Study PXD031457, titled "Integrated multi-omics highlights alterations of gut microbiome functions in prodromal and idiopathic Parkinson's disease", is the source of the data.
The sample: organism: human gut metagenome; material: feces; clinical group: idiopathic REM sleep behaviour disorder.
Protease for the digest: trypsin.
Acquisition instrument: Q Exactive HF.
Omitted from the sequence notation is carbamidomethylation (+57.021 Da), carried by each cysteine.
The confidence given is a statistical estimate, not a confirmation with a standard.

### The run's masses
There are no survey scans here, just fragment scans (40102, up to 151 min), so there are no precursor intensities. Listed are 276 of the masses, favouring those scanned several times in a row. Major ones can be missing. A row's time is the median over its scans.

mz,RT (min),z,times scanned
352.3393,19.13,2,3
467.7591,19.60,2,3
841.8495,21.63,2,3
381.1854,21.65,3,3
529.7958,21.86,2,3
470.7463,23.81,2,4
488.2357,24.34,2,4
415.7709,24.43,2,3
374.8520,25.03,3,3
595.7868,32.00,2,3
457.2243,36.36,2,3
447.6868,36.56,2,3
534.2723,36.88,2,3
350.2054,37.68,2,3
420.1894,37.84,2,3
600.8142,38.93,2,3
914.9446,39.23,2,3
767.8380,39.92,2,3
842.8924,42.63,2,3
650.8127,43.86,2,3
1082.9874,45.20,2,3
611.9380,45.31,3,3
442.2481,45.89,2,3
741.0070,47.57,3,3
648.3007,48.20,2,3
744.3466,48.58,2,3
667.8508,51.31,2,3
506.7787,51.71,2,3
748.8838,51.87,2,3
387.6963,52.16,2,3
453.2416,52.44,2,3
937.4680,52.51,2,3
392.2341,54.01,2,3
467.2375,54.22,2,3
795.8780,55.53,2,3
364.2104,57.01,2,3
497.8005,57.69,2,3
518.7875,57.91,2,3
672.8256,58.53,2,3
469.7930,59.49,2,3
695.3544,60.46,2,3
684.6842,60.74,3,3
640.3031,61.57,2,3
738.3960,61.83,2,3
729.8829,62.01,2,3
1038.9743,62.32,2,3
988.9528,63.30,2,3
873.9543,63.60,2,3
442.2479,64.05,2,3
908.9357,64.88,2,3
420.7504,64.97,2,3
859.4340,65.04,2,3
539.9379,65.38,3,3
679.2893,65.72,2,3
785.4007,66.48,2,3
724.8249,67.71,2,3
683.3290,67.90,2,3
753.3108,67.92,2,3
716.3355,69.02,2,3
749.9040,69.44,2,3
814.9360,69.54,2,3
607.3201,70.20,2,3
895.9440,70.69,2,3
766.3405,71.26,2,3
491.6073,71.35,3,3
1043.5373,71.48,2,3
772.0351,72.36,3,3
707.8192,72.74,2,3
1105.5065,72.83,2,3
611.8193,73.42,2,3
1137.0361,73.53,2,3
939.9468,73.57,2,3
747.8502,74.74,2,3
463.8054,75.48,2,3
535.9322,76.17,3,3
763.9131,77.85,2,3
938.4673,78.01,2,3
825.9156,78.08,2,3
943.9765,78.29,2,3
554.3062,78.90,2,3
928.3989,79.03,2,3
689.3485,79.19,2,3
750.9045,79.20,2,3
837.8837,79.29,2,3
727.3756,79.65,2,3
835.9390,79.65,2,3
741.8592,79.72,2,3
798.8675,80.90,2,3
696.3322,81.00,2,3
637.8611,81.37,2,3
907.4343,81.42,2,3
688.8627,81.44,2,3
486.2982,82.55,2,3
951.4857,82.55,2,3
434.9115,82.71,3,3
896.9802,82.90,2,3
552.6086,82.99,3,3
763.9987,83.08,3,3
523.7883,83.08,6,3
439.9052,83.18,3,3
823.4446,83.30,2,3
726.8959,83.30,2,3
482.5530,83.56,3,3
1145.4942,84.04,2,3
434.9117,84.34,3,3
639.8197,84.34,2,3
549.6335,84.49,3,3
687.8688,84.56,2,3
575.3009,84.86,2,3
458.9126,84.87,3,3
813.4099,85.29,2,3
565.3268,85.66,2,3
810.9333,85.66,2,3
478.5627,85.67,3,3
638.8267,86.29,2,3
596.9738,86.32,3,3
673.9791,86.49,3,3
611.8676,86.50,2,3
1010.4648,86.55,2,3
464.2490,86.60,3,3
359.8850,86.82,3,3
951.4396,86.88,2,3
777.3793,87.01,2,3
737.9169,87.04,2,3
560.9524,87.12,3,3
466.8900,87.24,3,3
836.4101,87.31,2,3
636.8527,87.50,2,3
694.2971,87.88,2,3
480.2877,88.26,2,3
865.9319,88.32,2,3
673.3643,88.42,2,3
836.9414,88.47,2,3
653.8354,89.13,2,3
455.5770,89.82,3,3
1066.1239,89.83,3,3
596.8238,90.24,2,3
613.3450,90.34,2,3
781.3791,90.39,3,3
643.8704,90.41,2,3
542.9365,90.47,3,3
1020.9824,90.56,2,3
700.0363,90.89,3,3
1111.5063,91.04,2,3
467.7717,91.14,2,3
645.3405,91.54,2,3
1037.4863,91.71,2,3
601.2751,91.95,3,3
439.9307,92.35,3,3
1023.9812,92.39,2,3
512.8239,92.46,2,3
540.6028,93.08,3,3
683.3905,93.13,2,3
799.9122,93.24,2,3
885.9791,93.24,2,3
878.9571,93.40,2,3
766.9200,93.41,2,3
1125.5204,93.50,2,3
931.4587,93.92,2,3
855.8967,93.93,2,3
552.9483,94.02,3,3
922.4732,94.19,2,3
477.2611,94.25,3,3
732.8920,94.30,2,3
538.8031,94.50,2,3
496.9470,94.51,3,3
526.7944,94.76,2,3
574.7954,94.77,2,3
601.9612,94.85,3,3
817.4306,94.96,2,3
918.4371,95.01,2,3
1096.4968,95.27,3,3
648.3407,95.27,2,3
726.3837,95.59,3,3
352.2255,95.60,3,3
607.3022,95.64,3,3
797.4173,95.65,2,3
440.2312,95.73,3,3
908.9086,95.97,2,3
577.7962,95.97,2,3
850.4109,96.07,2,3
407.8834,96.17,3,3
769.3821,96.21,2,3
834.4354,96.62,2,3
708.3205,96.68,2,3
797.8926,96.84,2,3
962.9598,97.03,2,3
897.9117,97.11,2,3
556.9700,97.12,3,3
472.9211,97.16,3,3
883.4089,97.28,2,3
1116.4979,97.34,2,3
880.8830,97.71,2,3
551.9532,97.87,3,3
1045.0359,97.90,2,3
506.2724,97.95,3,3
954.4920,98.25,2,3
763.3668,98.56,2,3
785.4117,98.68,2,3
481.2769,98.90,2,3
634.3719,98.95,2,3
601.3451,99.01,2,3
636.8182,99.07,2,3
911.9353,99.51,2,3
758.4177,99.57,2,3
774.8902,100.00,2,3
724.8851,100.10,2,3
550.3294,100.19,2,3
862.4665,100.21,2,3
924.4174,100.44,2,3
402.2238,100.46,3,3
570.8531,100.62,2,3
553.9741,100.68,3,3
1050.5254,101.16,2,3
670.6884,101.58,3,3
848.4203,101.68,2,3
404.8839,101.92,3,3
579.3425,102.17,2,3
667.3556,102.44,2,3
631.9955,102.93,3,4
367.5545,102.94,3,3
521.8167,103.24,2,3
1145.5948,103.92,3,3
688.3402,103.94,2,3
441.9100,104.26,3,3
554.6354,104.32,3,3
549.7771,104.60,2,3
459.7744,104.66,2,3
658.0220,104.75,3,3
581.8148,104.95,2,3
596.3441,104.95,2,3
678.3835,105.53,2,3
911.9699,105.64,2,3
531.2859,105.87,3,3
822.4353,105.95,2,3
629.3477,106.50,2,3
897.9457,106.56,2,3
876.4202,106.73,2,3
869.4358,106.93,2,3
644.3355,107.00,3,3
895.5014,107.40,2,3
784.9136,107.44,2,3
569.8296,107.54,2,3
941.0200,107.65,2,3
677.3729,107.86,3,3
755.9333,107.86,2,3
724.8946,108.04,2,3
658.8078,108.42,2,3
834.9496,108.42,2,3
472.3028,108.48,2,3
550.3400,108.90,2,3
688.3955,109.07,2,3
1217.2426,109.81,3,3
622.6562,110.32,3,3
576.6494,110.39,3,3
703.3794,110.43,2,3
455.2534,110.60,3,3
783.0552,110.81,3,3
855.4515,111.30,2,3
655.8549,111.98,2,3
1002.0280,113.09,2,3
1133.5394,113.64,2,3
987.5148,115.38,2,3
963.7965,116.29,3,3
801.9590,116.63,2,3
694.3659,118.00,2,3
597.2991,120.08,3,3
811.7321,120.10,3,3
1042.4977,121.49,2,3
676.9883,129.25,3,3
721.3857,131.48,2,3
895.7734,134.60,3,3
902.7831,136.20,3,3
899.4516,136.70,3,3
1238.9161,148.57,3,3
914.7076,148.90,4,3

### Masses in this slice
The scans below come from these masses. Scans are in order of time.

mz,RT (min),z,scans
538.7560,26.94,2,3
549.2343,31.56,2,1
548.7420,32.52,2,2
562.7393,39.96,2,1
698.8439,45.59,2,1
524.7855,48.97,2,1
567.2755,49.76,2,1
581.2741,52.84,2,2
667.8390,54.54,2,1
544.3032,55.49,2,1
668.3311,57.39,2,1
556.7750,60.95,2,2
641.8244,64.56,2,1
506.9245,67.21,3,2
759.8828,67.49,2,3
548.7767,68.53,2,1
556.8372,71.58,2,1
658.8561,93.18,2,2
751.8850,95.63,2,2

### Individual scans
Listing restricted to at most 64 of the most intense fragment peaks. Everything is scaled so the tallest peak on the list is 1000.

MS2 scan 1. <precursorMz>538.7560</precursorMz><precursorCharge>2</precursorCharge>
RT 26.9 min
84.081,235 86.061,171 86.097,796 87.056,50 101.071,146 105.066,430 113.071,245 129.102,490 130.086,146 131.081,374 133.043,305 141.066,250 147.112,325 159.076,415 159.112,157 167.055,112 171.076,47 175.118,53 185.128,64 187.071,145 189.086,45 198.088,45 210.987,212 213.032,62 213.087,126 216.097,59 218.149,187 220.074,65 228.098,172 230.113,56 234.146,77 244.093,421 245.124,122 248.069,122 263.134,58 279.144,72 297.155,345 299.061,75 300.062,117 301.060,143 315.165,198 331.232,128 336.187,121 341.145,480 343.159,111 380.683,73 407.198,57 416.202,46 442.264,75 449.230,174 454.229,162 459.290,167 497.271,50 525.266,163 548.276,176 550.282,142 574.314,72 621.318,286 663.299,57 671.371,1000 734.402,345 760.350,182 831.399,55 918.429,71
Interpreted peaks: 147.112 y1 | 218.149 y2 | 331.232 y3 | 459.290 y4 | 574.314 y5 | 671.371 y6 | 336.187 y6²⁺ | 831.399 y7 | 416.202 y7²⁺ | 918.429 y8 | 159.076 b2 | 129.102 y1-H2O | 130.086 y1-NH3 | 442.264 y4-NH3 | 279.144 y5-NH3²⁺ | 407.198 y7-H2O²⁺ | 141.066 b2-H2O | 228.098 b3-H2O | 131.081 a2 | 341.145 int(PDQ) | 454.229 int(PDQL) | 525.266 int(PDQLA) | 84.081 imm(K-NH3) | 86.097 imm(L/I) | 101.071 imm(Q) | 133.043 imm(C(cam))
Assignment: GTSCPDQLAK
Match probability: 99%

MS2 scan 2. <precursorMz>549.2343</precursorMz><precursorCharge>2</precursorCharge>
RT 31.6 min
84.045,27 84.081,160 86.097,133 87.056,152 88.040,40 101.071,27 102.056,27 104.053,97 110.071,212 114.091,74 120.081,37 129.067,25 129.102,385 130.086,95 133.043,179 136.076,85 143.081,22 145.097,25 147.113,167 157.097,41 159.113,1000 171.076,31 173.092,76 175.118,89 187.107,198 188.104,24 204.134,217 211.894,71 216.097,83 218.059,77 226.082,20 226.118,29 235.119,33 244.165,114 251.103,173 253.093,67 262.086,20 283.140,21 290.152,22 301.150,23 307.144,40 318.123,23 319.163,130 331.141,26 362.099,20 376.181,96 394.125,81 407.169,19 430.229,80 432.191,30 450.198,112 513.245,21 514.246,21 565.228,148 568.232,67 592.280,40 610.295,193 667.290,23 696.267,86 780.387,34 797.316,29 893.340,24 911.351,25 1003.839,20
Interpreted peaks: 147.113 y1 | 204.134 y2 | 319.163 y3 | 450.198 y4 | 565.228 y5 | 696.267 y6 | 797.316 y7 | 911.351 y8 | 187.107 b2 | 301.150 b3 | 129.102 y1-H2O | 130.086 y1-NH3 | 432.191 y4-H2O | 893.340 y8-H2O | 283.140 b3-H2O | 159.113 a2 | 188.104 int(NT-CO) | 216.097 int(NT) | 362.099 int(N[+0.9840]MD) | 84.081 imm(K-NH3) | 87.056 imm(N) | 88.040 imm(D) | 104.053 imm(M)
Assignment: SVNTMN[+0.9840]MDGK
Match probability: 99%

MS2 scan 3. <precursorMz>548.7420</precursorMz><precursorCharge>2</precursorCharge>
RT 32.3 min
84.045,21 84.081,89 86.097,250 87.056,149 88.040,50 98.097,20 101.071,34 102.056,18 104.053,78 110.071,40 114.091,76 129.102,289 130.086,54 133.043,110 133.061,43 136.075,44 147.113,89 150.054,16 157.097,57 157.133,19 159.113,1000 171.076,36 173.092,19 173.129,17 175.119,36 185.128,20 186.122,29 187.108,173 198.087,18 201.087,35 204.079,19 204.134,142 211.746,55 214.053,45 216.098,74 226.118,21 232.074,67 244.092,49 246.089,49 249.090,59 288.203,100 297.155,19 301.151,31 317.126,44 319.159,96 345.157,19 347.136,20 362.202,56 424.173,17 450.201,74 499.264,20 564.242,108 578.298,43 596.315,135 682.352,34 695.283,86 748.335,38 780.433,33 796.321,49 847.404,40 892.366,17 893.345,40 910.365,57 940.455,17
Compared with scan 2, this peptide measures about 0.98 Da lighter. The peaks in common include that scan's b2, b3, y1, y2, y3 and y4. Moved by the same mass: that scan's y5 to 564.242, y6 to 695.283, y7 to 796.321, y8 to 910.365.
Interpreted peaks: 147.113 y1 | 204.134 y2 | 319.159 y3 | 450.201 y4 | 564.242 y5 | 695.283 y6 | 796.321 y7 | 910.365 y8 | 187.108 b2 | 301.151 b3 | 893.345 b8 | 129.102 y1-H2O | 130.086 y1-NH3 | 186.122 y2-H2O | 892.366 y8-H2O | 159.113 a2 | 198.087 int(NT-H2O) | 216.098 int(NT) | 246.089 int(MN) | 347.136 int(NTM) | 84.081 imm(K-NH3) | 87.056 imm(N) | 88.040 imm(D) | 104.053 imm(M)
Assignment: SVNTMNMDGK
Match probability: 99%

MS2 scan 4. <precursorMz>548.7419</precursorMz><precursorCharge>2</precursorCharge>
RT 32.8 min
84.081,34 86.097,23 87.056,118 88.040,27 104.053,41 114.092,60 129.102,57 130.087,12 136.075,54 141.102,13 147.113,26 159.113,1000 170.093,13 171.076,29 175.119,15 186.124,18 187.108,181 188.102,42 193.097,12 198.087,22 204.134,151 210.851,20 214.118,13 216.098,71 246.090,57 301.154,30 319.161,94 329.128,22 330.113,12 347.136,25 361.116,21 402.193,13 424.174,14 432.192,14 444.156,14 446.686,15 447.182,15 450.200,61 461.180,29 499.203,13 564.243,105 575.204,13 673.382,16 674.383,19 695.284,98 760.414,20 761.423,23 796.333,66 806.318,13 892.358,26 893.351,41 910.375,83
The same precursor as scan 3. Recurring here: scan 3's y1, y2, y3, y4, y5, y6, y7 and y8.
Interpreted peaks: 147.113 y1 | 204.134 y2 | 319.161 y3 | 450.200 y4 | 564.243 y5 | 695.284 y6 | 796.333 y7 | 910.375 y8 | 187.108 b2 | 301.154 b3 | 402.193 b4 | 893.351 b8 | 129.102 y1-H2O | 130.087 y1-NH3 | 186.124 y2-H2O | 432.192 y4-H2O | 892.358 y8-H2O | 446.686 y8-H2O²⁺ | 447.182 y8-NH3²⁺ | 159.113 a2 | 188.102 int(NT-CO) | 198.087 int(NT-H2O) | 214.118 int(VN) | 216.098 int(NT) | 246.090 int(MN) | 329.128 int(NTM-H2O) | 347.136 int(NTM) | 361.116 int(NMD) | 461.180 int(NTMN) | 84.081 imm(K-NH3) | 87.056 imm(N) | 88.040 imm(D) | 104.053 imm(M)
Assignment: SVNTMNMDGK
Match probability: 99%

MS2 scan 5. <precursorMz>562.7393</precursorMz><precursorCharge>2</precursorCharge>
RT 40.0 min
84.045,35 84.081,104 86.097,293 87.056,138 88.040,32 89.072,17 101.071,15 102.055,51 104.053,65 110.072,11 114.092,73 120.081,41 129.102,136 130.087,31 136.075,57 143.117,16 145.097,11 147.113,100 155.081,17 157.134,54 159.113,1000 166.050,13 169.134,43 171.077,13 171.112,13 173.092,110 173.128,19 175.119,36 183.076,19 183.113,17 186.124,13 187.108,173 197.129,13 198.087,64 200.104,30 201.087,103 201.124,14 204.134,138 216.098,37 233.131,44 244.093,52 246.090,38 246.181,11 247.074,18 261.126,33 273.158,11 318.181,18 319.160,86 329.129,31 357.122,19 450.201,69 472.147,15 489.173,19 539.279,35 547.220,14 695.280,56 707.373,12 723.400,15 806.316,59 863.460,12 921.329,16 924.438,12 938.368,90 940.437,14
Compared with scan 3, the neutral mass is about 27.99 Da heavier. Shared peaks include scan 3's b2, y1, y2, y3, y4 and y6. Shifted by that mass: scan 3's y8 to 938.368.
Interpreted peaks: 147.113 y1 | 204.134 y2 | 319.160 y3 | 450.201 y4 | 695.280 y6 | 938.368 y8 | 187.108 b2 | 806.316 b7 | 129.102 y1-H2O | 130.087 y1-NH3 | 186.124 y2-H2O | 547.220 y5-NH3 | 159.113 a2 | 273.158 a3 | 216.098 int(NT[+27.9949]-CO) | 244.093 int(NT[+27.9949]) | 246.090 int(MN) | 247.074 int(MD) | 489.173 int(NT[+27.9949]MN) | 84.081 imm(K-NH3) | 87.056 imm(N) | 88.040 imm(D) | 104.053 imm(M)
Assignment: SVNT[+27.9949]MNMDGK
Match probability: 90%

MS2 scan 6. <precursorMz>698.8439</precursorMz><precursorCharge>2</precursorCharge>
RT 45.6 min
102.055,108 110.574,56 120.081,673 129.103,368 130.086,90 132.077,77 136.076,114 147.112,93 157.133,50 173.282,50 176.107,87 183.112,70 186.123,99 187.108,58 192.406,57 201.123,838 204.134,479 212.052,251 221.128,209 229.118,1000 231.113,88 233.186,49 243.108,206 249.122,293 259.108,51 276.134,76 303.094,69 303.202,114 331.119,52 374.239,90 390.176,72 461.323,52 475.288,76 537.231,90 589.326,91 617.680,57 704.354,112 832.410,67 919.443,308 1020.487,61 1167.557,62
Interpreted peaks: 147.112 y1 | 204.134 y2 | 303.202 y3 | 374.239 y4 | 475.288 y5 | 589.326 y6 | 704.354 y7 | 832.410 y8 | 919.443 y9 | 1020.487 y10 | 1167.557 y11 | 229.118 b2 | 129.103 y1-H2O | 130.086 y1-NH3 | 186.123 y2-H2O | 187.108 y2-NH3 | 201.123 a2 | 221.128 int(FT-CO) | 231.113 int(FT-H2O) | 249.122 int(FT) | 102.055 imm(E) | 120.081 imm(F)
Assignment: VEFTSQDNTAVGK at M+1
Match probability: 99%

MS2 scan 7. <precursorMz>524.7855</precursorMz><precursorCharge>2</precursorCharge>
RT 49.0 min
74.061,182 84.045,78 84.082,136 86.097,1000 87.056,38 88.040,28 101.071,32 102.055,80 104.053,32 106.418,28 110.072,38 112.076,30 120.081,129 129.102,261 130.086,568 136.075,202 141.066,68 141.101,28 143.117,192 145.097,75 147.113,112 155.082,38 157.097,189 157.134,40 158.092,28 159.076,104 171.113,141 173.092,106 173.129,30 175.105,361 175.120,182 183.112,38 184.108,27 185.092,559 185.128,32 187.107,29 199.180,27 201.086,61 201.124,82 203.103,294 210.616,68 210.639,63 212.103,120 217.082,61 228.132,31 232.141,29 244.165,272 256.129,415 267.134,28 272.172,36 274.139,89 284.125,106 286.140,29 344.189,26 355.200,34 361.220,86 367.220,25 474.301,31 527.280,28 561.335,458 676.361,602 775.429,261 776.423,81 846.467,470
Interpreted peaks: 175.120 y1 | 361.220 y3 | 474.301 y4 | 561.335 y5 | 676.361 y6 | 775.429 y7 | 846.467 y8 | 203.103 b2 | 274.139 b3 | 158.092 y1-NH3 | 344.189 y3-NH3 | 185.092 b2-H2O | 256.129 b3-H2O | 355.200 b4-H2O | 74.061 a1 | 175.105 a2 | 143.117 int(AV-CO) | 145.097 int(TA-CO) | 155.082 int(TA-H2O) | 171.113 int(AV) | 173.092 int(TA) | 173.129 int(SI-CO) | 183.112 int(SI-H2O) | 187.107 int(SV) | 201.124 int(SI) | 286.140 int(AVD) | 86.097 imm(L/I) | 88.040 imm(D)
Assignment: TTAVDSISVR
Match probability: 99%

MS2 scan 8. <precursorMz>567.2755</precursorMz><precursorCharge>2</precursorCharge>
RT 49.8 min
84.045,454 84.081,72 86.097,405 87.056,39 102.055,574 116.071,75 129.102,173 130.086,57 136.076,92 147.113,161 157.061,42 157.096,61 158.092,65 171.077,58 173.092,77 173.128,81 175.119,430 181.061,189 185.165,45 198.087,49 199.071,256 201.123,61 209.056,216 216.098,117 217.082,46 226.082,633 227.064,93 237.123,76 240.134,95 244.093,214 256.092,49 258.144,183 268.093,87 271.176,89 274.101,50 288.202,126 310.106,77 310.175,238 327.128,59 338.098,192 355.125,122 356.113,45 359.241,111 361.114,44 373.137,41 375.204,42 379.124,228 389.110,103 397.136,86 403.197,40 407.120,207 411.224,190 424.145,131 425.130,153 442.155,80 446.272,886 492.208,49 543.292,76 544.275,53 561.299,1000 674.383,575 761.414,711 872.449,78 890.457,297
Interpreted peaks: 175.119 y1 | 288.202 y2 | 359.241 y3 | 446.272 y4 | 561.299 y5 | 674.383 y6 | 761.414 y7 | 890.457 y8 | 244.093 b2 | 373.137 b3 | 158.092 y1-NH3 | 271.176 y2-NH3 | 543.292 y5-H2O | 544.275 y5-NH3 | 872.449 y8-H2O | 226.082 b2-H2O | 227.064 b2-NH3 | 355.125 b3-H2O | 442.155 b4-H2O | 102.055 a1 | 216.098 a2 | 173.128 int(SL-CO) | 199.071 int(ES-H2O) | 201.123 int(SL) | 217.082 int(ES) | 256.092 int(DSA-H2O) | 274.101 int(DSA) | 84.045 imm(E-H2O) | 86.097 imm(L/I) | 87.056 imm(N)
Assignment: ENESLDSALR
Match probability: 99%

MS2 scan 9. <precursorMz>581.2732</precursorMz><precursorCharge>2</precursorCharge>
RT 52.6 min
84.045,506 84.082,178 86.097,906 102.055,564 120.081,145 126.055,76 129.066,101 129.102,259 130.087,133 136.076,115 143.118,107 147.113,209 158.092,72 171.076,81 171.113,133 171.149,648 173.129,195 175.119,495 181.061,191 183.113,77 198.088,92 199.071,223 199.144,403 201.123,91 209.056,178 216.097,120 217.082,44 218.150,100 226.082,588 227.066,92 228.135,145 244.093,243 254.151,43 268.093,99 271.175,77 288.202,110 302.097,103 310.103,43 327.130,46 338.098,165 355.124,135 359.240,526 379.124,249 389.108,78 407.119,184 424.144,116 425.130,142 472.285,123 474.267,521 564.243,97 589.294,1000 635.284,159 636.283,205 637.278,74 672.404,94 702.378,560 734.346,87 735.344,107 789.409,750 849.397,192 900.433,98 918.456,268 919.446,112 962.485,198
Against scan 8, the neutral mass is about 28.00 Da heavier. Recurring here: scan 8's b2, y1, y2 and y3. Moved by the same mass: that scan's y4 to 474.267, y5 to 589.294, y6 to 702.378, y7 to 789.409, y8 to 918.456.
Interpreted peaks: 175.119 y1 | 288.202 y2 | 359.240 y3 | 474.267 y4 | 589.294 y5 | 702.378 y6 | 789.409 y7 | 918.456 y8 | 244.093 b2 | 158.092 y1-NH3 | 271.175 y2-NH3 | 226.082 b2-H2O | 227.066 b2-NH3 | 355.124 b3-H2O | 102.055 a1 | 216.097 a2 | 173.129 int(SL-CO) | 183.113 int(SL-H2O) | 199.071 int(ES-H2O) | 201.123 int(SL) | 217.082 int(ES) | 302.097 int(DS[+27.9949]A) | 84.045 imm(E-H2O) | 86.097 imm(L/I)
Assignment: ENESLDS[+27.9949]ALR
Match probability: 90%

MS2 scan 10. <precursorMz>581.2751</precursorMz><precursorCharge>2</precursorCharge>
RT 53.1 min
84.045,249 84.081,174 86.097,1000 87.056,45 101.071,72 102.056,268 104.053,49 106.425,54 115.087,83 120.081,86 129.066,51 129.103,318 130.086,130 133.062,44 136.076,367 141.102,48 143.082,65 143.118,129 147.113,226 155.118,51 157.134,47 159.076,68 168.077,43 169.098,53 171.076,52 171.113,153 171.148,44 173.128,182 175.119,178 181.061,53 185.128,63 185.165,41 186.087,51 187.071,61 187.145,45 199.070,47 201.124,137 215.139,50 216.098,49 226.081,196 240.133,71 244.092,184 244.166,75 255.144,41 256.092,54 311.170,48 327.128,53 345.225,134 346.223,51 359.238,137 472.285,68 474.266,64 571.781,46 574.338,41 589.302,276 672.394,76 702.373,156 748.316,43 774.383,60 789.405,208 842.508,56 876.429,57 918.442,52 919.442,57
Same precursor as scan 9. The peaks in common include scan 9's b2, y1, y3, y4, y5, y6, y7 and y8.
Interpreted peaks: 175.119 y1 | 359.238 y3 | 474.266 y4 | 589.302 y5 | 702.373 y6 | 789.405 y7 | 918.442 y8 | 244.092 b2 | 226.081 b2-H2O | 102.056 a1 | 216.098 a2 | 84.045 imm(E-H2O) | 86.097 imm(L/I) | 87.056 imm(N) | 919.442 y8 iso1
Assignment: ENESLDS[+27.9949]ALR
Match probability: 90%

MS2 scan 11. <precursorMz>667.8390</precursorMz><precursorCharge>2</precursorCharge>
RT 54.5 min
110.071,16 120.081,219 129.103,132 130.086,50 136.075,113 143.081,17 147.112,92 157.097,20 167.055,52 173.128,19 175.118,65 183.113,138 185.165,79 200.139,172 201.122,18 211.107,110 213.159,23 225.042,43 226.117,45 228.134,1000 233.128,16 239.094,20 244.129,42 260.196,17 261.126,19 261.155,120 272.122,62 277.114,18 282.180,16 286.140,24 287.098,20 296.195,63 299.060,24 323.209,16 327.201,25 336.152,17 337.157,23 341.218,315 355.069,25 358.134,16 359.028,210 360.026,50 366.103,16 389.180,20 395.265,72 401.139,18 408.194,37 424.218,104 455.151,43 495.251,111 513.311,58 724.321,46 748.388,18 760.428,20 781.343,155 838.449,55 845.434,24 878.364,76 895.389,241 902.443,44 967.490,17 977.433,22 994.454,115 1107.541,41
Interpreted peaks: 147.112 y1 | 261.155 y2 | 424.218 y3 | 495.251 y4 | 724.321 y7 | 781.343 y8 | 895.389 y9 | 994.454 y10 | 1107.541 y11 | 228.134 b2 | 341.218 b3 | 129.103 y1-H2O | 130.086 y1-NH3 | 244.129 y2-NH3 | 878.364 y9-NH3 | 977.433 y10-NH3 | 211.107 b2-NH3 | 323.209 b3-H2O | 200.139 a2 | 185.165 int(LV-CO) | 213.159 int(LV) | 287.098 int(GGGD) | 327.201 int(NLV) | 136.075 imm(Y)
Assignment: LNLVNGGGDAYNK
Match probability: 99%

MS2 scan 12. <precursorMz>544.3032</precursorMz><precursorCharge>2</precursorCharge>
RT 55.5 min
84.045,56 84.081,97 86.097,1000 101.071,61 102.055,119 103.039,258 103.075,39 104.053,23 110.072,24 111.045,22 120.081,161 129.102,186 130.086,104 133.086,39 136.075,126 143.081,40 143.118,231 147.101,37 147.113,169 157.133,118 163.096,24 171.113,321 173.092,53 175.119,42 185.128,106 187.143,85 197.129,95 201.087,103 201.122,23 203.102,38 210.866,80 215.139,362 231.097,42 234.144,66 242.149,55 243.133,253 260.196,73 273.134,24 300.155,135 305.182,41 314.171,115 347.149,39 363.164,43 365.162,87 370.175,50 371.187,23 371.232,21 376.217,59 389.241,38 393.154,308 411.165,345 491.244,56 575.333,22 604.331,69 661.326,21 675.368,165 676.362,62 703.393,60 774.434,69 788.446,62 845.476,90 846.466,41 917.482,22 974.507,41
Interpreted peaks: 147.113 y1 | 234.144 y2 | 305.182 y3 | 376.217 y4 | 491.244 y5 | 604.331 y6 | 675.368 y7 | 788.446 y8 | 917.482 y9 | 171.113 b2 | 300.155 b3 | 129.102 y1-H2O | 130.086 y1-NH3 | 143.118 a2 | 314.171 int(AEI) | 84.045 imm(E-H2O) | 84.081 imm(K-NH3) | 86.097 imm(L/I) | 102.055 imm(E)
Assignment: VAEIALDAASK
Match probability: 99%

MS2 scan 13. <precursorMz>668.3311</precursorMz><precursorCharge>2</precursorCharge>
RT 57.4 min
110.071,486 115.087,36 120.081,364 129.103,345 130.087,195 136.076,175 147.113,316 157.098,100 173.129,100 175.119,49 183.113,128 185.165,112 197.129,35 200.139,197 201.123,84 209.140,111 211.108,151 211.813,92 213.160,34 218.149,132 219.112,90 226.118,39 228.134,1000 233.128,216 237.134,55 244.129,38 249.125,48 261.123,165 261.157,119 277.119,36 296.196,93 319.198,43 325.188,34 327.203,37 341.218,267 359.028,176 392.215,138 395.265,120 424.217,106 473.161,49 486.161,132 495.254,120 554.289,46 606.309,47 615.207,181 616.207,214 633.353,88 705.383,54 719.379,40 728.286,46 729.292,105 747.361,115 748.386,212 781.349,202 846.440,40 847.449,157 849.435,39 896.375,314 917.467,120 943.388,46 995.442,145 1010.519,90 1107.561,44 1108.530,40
Relative to scan 11, the neutral mass is about 0.98 Da heavier. Shared peaks include scan 11's b2, b3, y1, y2, y3, y4 and y8. Moved by the same mass: scan 11's y9 to 896.375, y10 to 995.442, y11 to 1108.530.
Interpreted peaks: 147.113 y1 | 261.157 y2 | 424.217 y3 | 495.254 y4 | 781.349 y8 | 896.375 y9 | 995.442 y10 | 1108.530 y11 | 228.134 b2 | 341.218 b3 | 129.103 y1-H2O | 130.087 y1-NH3 | 244.129 y2-NH3 | 211.108 b2-NH3 | 200.139 a2 | 327.203 int(NLV) | 136.076 imm(Y)
Assignment: LNLVN[+0.9840]GGGDAYNK
Match probability: 99%

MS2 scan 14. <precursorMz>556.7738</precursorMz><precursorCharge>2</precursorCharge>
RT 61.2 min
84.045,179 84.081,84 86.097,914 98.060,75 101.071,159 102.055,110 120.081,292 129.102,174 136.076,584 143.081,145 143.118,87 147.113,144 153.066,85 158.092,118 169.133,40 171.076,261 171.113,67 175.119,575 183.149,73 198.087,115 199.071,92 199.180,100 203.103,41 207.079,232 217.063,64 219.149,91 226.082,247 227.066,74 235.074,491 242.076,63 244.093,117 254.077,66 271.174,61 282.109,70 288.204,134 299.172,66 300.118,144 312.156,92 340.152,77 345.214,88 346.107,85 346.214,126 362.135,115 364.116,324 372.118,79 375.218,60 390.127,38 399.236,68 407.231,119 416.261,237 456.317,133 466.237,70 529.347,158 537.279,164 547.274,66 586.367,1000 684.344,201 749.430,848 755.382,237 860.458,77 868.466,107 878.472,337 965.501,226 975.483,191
Interpreted peaks: 175.119 y1 | 288.204 y2 | 416.261 y3 | 529.347 y4 | 586.367 y5 | 749.430 y6 | 375.218 y6²⁺ | 878.472 y7 | 965.501 y8 | 235.074 b2 | 364.116 b3 | 158.092 y1-NH3 | 271.174 y2-NH3 | 399.236 y3-NH3 | 860.458 y7-H2O | 171.076 b2-CH4SO | 217.063 b2-H2O | 300.118 b3-CH4SO | 346.107 b3-H2O | 207.079 a2 | 143.118 int(GL-CO) | 171.113 int(GL) | 299.172 int(GLQ) | 84.045 imm(E-H2O) | 86.097 imm(L/I) | 101.071 imm(Q) | 102.055 imm(E) | 136.076 imm(Y)
Assignment: M[+15.9949]SEYGLQLR
Match probability: 99%

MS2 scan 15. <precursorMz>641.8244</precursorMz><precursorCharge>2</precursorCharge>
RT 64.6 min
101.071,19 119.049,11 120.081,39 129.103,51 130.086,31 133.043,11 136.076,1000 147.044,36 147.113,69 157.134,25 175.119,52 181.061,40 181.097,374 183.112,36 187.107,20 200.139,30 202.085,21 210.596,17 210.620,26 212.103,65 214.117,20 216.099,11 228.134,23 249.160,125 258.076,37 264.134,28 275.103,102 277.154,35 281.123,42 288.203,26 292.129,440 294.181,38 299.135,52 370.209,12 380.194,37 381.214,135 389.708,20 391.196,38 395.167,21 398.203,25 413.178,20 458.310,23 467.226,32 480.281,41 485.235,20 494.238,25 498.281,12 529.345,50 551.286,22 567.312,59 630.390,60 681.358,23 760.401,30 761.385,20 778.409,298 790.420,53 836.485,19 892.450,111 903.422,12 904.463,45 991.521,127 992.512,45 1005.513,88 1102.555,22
Interpreted peaks: 147.113 y1 | 294.181 y2 | 381.214 y3 | 480.281 y4 | 567.312 y5 | 681.358 y6 | 778.409 y7 | 389.708 y7²⁺ | 892.450 y8 | 991.521 y9 | 292.129 b2 | 391.196 b3 | 129.103 y1-H2O | 130.086 y1-NH3 | 277.154 y2-NH3 | 760.401 y7-H2O | 761.385 y7-NH3 | 1102.555 y10-NH3 | 551.286 y10-H2O²⁺ | 275.103 b2-NH3 | 264.134 a2 | 187.107 int(SV) | 200.139 int(QV-CO) | 212.103 int(NP) | 214.117 int(VN) | 228.134 int(QV) | 281.123 int(PNS-H2O) | 299.135 int(PNS) | 398.203 int(PNSV) | 413.178 int(NPNS) | 485.235 int(PNSVS) | 101.071 imm(Q) | 120.081 imm(F) | 136.076 imm(Y)
Assignment: YQVNPNSVSFK
Match probability: 99%
Looks chimeric with: LYTNCTAAVLR, 2+, precursor 641.34. Ions: 175.119 y1 | 288.203 y2 | 458.310 y4 | 529.345 y5 | 630.390 y6 | 790.420 y7 | 904.463 y8 | 1005.513 y9

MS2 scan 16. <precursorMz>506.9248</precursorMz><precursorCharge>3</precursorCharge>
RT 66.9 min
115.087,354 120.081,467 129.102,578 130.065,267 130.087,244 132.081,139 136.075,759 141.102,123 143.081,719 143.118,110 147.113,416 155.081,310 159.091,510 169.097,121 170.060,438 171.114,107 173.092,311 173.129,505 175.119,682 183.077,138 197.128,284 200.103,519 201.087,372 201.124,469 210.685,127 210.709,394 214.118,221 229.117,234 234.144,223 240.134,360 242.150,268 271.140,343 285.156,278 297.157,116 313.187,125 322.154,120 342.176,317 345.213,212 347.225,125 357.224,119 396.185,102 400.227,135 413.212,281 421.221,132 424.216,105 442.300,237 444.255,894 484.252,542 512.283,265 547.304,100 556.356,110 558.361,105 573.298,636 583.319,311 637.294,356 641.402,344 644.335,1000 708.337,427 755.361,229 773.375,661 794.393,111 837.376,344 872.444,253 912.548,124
Interpreted peaks: 175.119 y1 | 322.154 y2 | 421.221 y3 | 637.294 y5 | 708.337 y6 | 837.376 y7 | 143.081 b2 | 214.118 b3 | 342.176 b4 | 413.212 b5 | 484.252 b6 | 583.319 b7 | 357.224 y3-CH4SO | 444.255 y4-CH4SO | 573.298 y5-CH4SO | 644.335 y6-CH4SO | 773.375 y7-CH4SO | 872.444 y8-CH4SO | 396.185 b5-NH3 | 115.087 a2 | 242.150 int(AAV) | 271.140 int(AAQ)
Assignment: AAAQAAVVEAESVM[+15.9949]R
Match probability: 99%

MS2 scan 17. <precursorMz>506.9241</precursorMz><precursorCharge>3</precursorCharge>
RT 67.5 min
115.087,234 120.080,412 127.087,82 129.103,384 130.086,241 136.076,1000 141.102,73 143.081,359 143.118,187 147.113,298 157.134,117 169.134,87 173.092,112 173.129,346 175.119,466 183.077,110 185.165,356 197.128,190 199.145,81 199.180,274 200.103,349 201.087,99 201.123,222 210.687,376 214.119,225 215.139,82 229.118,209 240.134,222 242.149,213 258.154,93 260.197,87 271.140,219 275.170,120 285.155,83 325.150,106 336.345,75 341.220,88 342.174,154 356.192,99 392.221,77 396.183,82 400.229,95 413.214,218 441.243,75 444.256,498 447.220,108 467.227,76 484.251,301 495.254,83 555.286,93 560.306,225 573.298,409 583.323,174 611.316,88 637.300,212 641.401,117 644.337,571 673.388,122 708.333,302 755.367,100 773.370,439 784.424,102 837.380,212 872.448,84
The same precursor as scan 16. Shared peaks include that scan's b4, b5, b6, b7, y1, y5, y6 and y7.
Interpreted peaks: 175.119 y1 | 637.300 y5 | 708.333 y6 | 837.380 y7 | 143.081 b2 | 214.119 b3 | 342.174 b4 | 413.214 b5 | 484.251 b6 | 583.323 b7 | 258.154 y2-CH4SO | 444.256 y4-CH4SO | 573.298 y5-CH4SO | 644.337 y6-CH4SO | 872.448 y8-CH4SO | 325.150 b4-NH3 | 396.183 b5-NH3 | 467.227 b6-NH3 | 115.087 a2 | 242.149 int(AAV) | 271.140 int(AAQ) | 341.220 int(AAVV)
Assignment: AAAQAAVVEAESVM[+15.9949]R
Match probability: 99%

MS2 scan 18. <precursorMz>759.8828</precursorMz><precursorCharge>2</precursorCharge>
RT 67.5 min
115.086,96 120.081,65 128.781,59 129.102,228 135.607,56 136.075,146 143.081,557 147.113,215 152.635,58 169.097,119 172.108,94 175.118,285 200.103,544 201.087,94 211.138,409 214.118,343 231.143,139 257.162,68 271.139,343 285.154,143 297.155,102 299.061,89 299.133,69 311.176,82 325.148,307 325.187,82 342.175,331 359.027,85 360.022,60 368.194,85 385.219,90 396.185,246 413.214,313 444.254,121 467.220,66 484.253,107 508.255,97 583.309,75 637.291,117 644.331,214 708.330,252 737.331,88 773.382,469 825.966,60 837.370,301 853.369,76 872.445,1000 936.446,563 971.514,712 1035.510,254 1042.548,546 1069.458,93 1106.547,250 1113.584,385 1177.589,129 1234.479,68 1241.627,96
The same neutral mass as scan 17, at another charge and at about the same time. Recurring here: scan 17's b4, b5, b6, b7, y1, y5, y6 and y7.
Interpreted peaks: 175.118 y1 | 508.255 y4 | 637.291 y5 | 708.330 y6 | 837.370 y7 | 936.446 y8 | 1035.510 y9 | 1106.547 y10 | 1177.589 y11 | 143.081 b2 | 214.118 b3 | 342.175 b4 | 413.214 b5 | 484.253 b6 | 583.309 b7 | 444.254 y4-CH4SO | 773.382 y7-CH4SO | 872.445 y8-CH4SO | 971.514 y9-CH4SO | 1042.548 y10-CH4SO | 1113.584 y11-CH4SO | 644.331 y12-H2O²⁺ | 325.148 b4-NH3 | 396.185 b5-NH3 | 467.220 b6-NH3 | 115.086 a2 | 385.219 a5 | 172.108 int(AQ-CO) | 200.103 int(AQ) | 201.087 int(EA) | 271.139 int(AAQ)
Assignment: AAAQAAVVEAESVM[+15.9949]R
Match probability: 99%

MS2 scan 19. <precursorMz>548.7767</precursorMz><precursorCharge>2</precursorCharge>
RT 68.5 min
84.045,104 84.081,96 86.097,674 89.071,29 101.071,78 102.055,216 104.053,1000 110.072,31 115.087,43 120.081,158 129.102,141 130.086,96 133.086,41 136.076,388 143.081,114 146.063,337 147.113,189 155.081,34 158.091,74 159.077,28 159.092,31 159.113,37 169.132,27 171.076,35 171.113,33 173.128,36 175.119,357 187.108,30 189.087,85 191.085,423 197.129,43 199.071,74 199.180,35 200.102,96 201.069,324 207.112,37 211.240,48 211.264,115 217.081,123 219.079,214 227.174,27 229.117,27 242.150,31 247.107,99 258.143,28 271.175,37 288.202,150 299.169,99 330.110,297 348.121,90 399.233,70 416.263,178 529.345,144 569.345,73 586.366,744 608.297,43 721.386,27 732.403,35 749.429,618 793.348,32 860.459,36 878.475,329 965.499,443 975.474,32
Relative to scan 14, this peptide measures about 15.99 Da lighter. The peaks in common include scan 14's y1, y2, y3, y4, y5, y6, y7 and y8. Moved by the same mass: scan 14's b2 to 219.079, b3 to 348.121.
Interpreted peaks: 175.119 y1 | 288.202 y2 | 416.263 y3 | 529.345 y4 | 586.366 y5 | 749.429 y6 | 878.475 y7 | 965.499 y8 | 219.079 b2 | 348.121 b3 | 158.091 y1-NH3 | 271.175 y2-NH3 | 399.233 y3-NH3 | 569.345 y5-NH3 | 732.403 y6-NH3 | 860.459 y7-H2O | 201.069 b2-H2O | 330.110 b3-H2O | 191.085 a2 | 171.113 int(GL) | 189.087 int(SE-CO) | 199.071 int(SE-H2O) | 217.081 int(SE) | 242.150 int(LQ) | 299.169 int(GLQ) | 84.045 imm(E-H2O) | 86.097 imm(L/I) | 101.071 imm(Q) | 102.055 imm(E) | 104.053 imm(M) | 136.076 imm(Y)
Assignment: MSEYGLQLR
Match probability: 99%

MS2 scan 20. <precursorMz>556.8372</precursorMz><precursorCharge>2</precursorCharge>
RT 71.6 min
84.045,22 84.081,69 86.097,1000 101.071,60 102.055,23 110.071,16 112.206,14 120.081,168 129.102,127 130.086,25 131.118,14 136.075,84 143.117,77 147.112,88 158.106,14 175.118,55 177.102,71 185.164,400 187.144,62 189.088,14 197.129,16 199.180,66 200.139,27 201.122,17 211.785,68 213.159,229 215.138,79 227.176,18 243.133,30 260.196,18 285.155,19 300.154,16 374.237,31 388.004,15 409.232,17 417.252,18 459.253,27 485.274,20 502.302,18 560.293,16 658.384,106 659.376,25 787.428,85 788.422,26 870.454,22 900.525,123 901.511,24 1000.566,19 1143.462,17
Interpreted peaks: -
Assignment: unidentified

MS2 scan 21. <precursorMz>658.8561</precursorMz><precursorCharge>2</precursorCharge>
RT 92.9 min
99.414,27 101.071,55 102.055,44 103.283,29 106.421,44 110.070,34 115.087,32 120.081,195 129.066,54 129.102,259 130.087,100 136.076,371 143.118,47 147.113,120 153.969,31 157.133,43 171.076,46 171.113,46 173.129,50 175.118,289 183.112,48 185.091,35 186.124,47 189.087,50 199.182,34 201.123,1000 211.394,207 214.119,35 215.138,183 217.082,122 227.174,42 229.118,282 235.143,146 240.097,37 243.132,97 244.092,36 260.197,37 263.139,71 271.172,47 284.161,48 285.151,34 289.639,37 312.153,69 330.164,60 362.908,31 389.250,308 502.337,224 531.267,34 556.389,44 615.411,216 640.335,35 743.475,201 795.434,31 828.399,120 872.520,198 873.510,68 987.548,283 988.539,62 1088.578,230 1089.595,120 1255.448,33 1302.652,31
Interpreted peaks: 175.118 y1 | 389.250 y3 | 502.337 y4 | 615.411 y5 | 743.475 y6 | 872.520 y7 | 987.548 y8 | 1088.578 y9 | 229.118 b2 | 330.164 b3 | 271.172 y2-NH3 | 312.153 b3-H2O | 201.123 a2 | 189.087 int(TD-CO) | 199.182 int(LI-CO) | 215.138 int(LT) | 217.082 int(TD) | 227.174 int(LI) | 101.071 imm(Q) | 102.055 imm(E)
Assignment: DLTDEQLITLR
Match probability: 99%

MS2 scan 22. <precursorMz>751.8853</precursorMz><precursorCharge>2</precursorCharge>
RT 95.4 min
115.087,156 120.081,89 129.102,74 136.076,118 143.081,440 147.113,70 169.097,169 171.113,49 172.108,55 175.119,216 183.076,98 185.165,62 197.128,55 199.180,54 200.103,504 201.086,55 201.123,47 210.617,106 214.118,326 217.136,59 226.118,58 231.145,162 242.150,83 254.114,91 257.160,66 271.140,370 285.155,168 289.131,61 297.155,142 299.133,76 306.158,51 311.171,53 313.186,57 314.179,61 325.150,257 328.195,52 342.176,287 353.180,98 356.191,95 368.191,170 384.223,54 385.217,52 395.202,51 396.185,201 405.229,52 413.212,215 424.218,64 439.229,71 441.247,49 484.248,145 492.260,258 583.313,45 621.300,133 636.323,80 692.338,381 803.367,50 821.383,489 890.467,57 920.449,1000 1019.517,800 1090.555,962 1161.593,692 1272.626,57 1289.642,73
Compared with scan 17, this peptide measures about 15.99 Da lighter. The peaks in common include scan 17's b2, b3, b4, b5, b6, b7 and y1. Moved by the same mass: that scan's y5 to 621.300, y6 to 692.338, y7 to 821.383.
Interpreted peaks: 175.119 y1 | 306.158 y2 | 405.229 y3 | 492.260 y4 | 621.300 y5 | 692.338 y6 | 821.383 y7 | 920.449 y8 | 1019.517 y9 | 1090.555 y10 | 1161.593 y11 | 1289.642 y12 | 143.081 b2 | 214.118 b3 | 342.176 b4 | 413.212 b5 | 484.248 b6 | 583.313 b7 | 289.131 y2-NH3 | 803.367 y7-H2O | 1272.626 y12-NH3 | 636.323 y12-H2O²⁺ | 325.150 b4-NH3 | 395.202 b5-H2O | 396.185 b5-NH3 | 115.087 a2 | 385.217 a5 | 171.113 int(AV) | 172.108 int(AQ-CO) | 183.076 int(EA-H2O) | 200.103 int(AQ) | 201.086 int(EA) | 242.150 int(AAV) | 271.140 int(AAQ)
Assignment: AAAQAAVVEAESVMR
Match probability: 99%

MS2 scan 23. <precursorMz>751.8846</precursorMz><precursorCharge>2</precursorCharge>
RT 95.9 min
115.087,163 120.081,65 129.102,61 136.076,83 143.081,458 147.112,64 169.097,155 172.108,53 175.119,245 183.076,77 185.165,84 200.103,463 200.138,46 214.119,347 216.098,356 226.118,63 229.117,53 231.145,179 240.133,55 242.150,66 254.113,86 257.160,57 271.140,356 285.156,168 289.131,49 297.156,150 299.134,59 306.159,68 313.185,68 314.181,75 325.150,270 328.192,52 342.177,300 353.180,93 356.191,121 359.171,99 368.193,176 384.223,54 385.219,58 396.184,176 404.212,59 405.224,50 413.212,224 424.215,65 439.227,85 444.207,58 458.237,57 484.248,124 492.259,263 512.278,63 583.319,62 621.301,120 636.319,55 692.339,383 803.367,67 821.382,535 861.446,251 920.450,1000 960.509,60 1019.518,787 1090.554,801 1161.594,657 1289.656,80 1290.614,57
Same precursor as scan 22. Recurring here: scan 22's y5, y6, y7, y8, y9, y10, y11 and y12.
Interpreted peaks: 175.119 y1 | 306.159 y2 | 405.224 y3 | 492.259 y4 | 621.301 y5 | 692.339 y6 | 821.382 y7 | 920.450 y8 | 1019.518 y9 | 1090.554 y10 | 1161.594 y11 | 1289.656 y12 | 143.081 b2 | 214.119 b3 | 342.177 b4 | 413.212 b5 | 484.248 b6 | 583.319 b7 | 289.131 y2-NH3 | 803.367 y7-H2O | 636.319 y12-H2O²⁺ | 325.150 b4-NH3 | 396.184 b5-NH3 | 115.087 a2 | 314.181 a4 | 385.219 a5 | 172.108 int(AQ-CO) | 200.103 int(AQ) | 229.117 int(VE) | 242.150 int(AAV) | 271.140 int(AAQ)
Assignment: AAAQAAVVEAESVMR
Match probability: 99%

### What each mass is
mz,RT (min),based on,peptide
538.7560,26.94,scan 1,GTSCPDQLAK
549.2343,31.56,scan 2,SVNTMN[+0.9840]MDGK
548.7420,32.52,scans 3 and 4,SVNTMNMDGK
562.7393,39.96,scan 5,SVNT[+27.9949]MNMDGK
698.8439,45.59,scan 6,VEFTSQDNTAVGK at M+1
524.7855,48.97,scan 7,TTAVDSISVR
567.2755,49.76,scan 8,ENESLDSALR
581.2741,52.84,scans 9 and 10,ENESLDS[+27.9949]ALR
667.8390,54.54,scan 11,LNLVNGGGDAYNK
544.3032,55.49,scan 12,VAEIALDAASK
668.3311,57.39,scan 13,LNLVN[+0.9840]GGGDAYNK
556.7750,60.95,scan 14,M[+15.9949]SEYGLQLR
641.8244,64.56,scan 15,YQVNPNSVSFK
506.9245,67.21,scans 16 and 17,AAAQAAVVEAESVM[+15.9949]R
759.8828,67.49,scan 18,AAAQAAVVEAESVM[+15.9949]R
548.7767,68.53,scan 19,MSEYGLQLR
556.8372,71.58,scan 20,unknown
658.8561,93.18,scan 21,DLTDEQLITLR
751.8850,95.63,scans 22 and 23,AAAQAAVVEAESVMR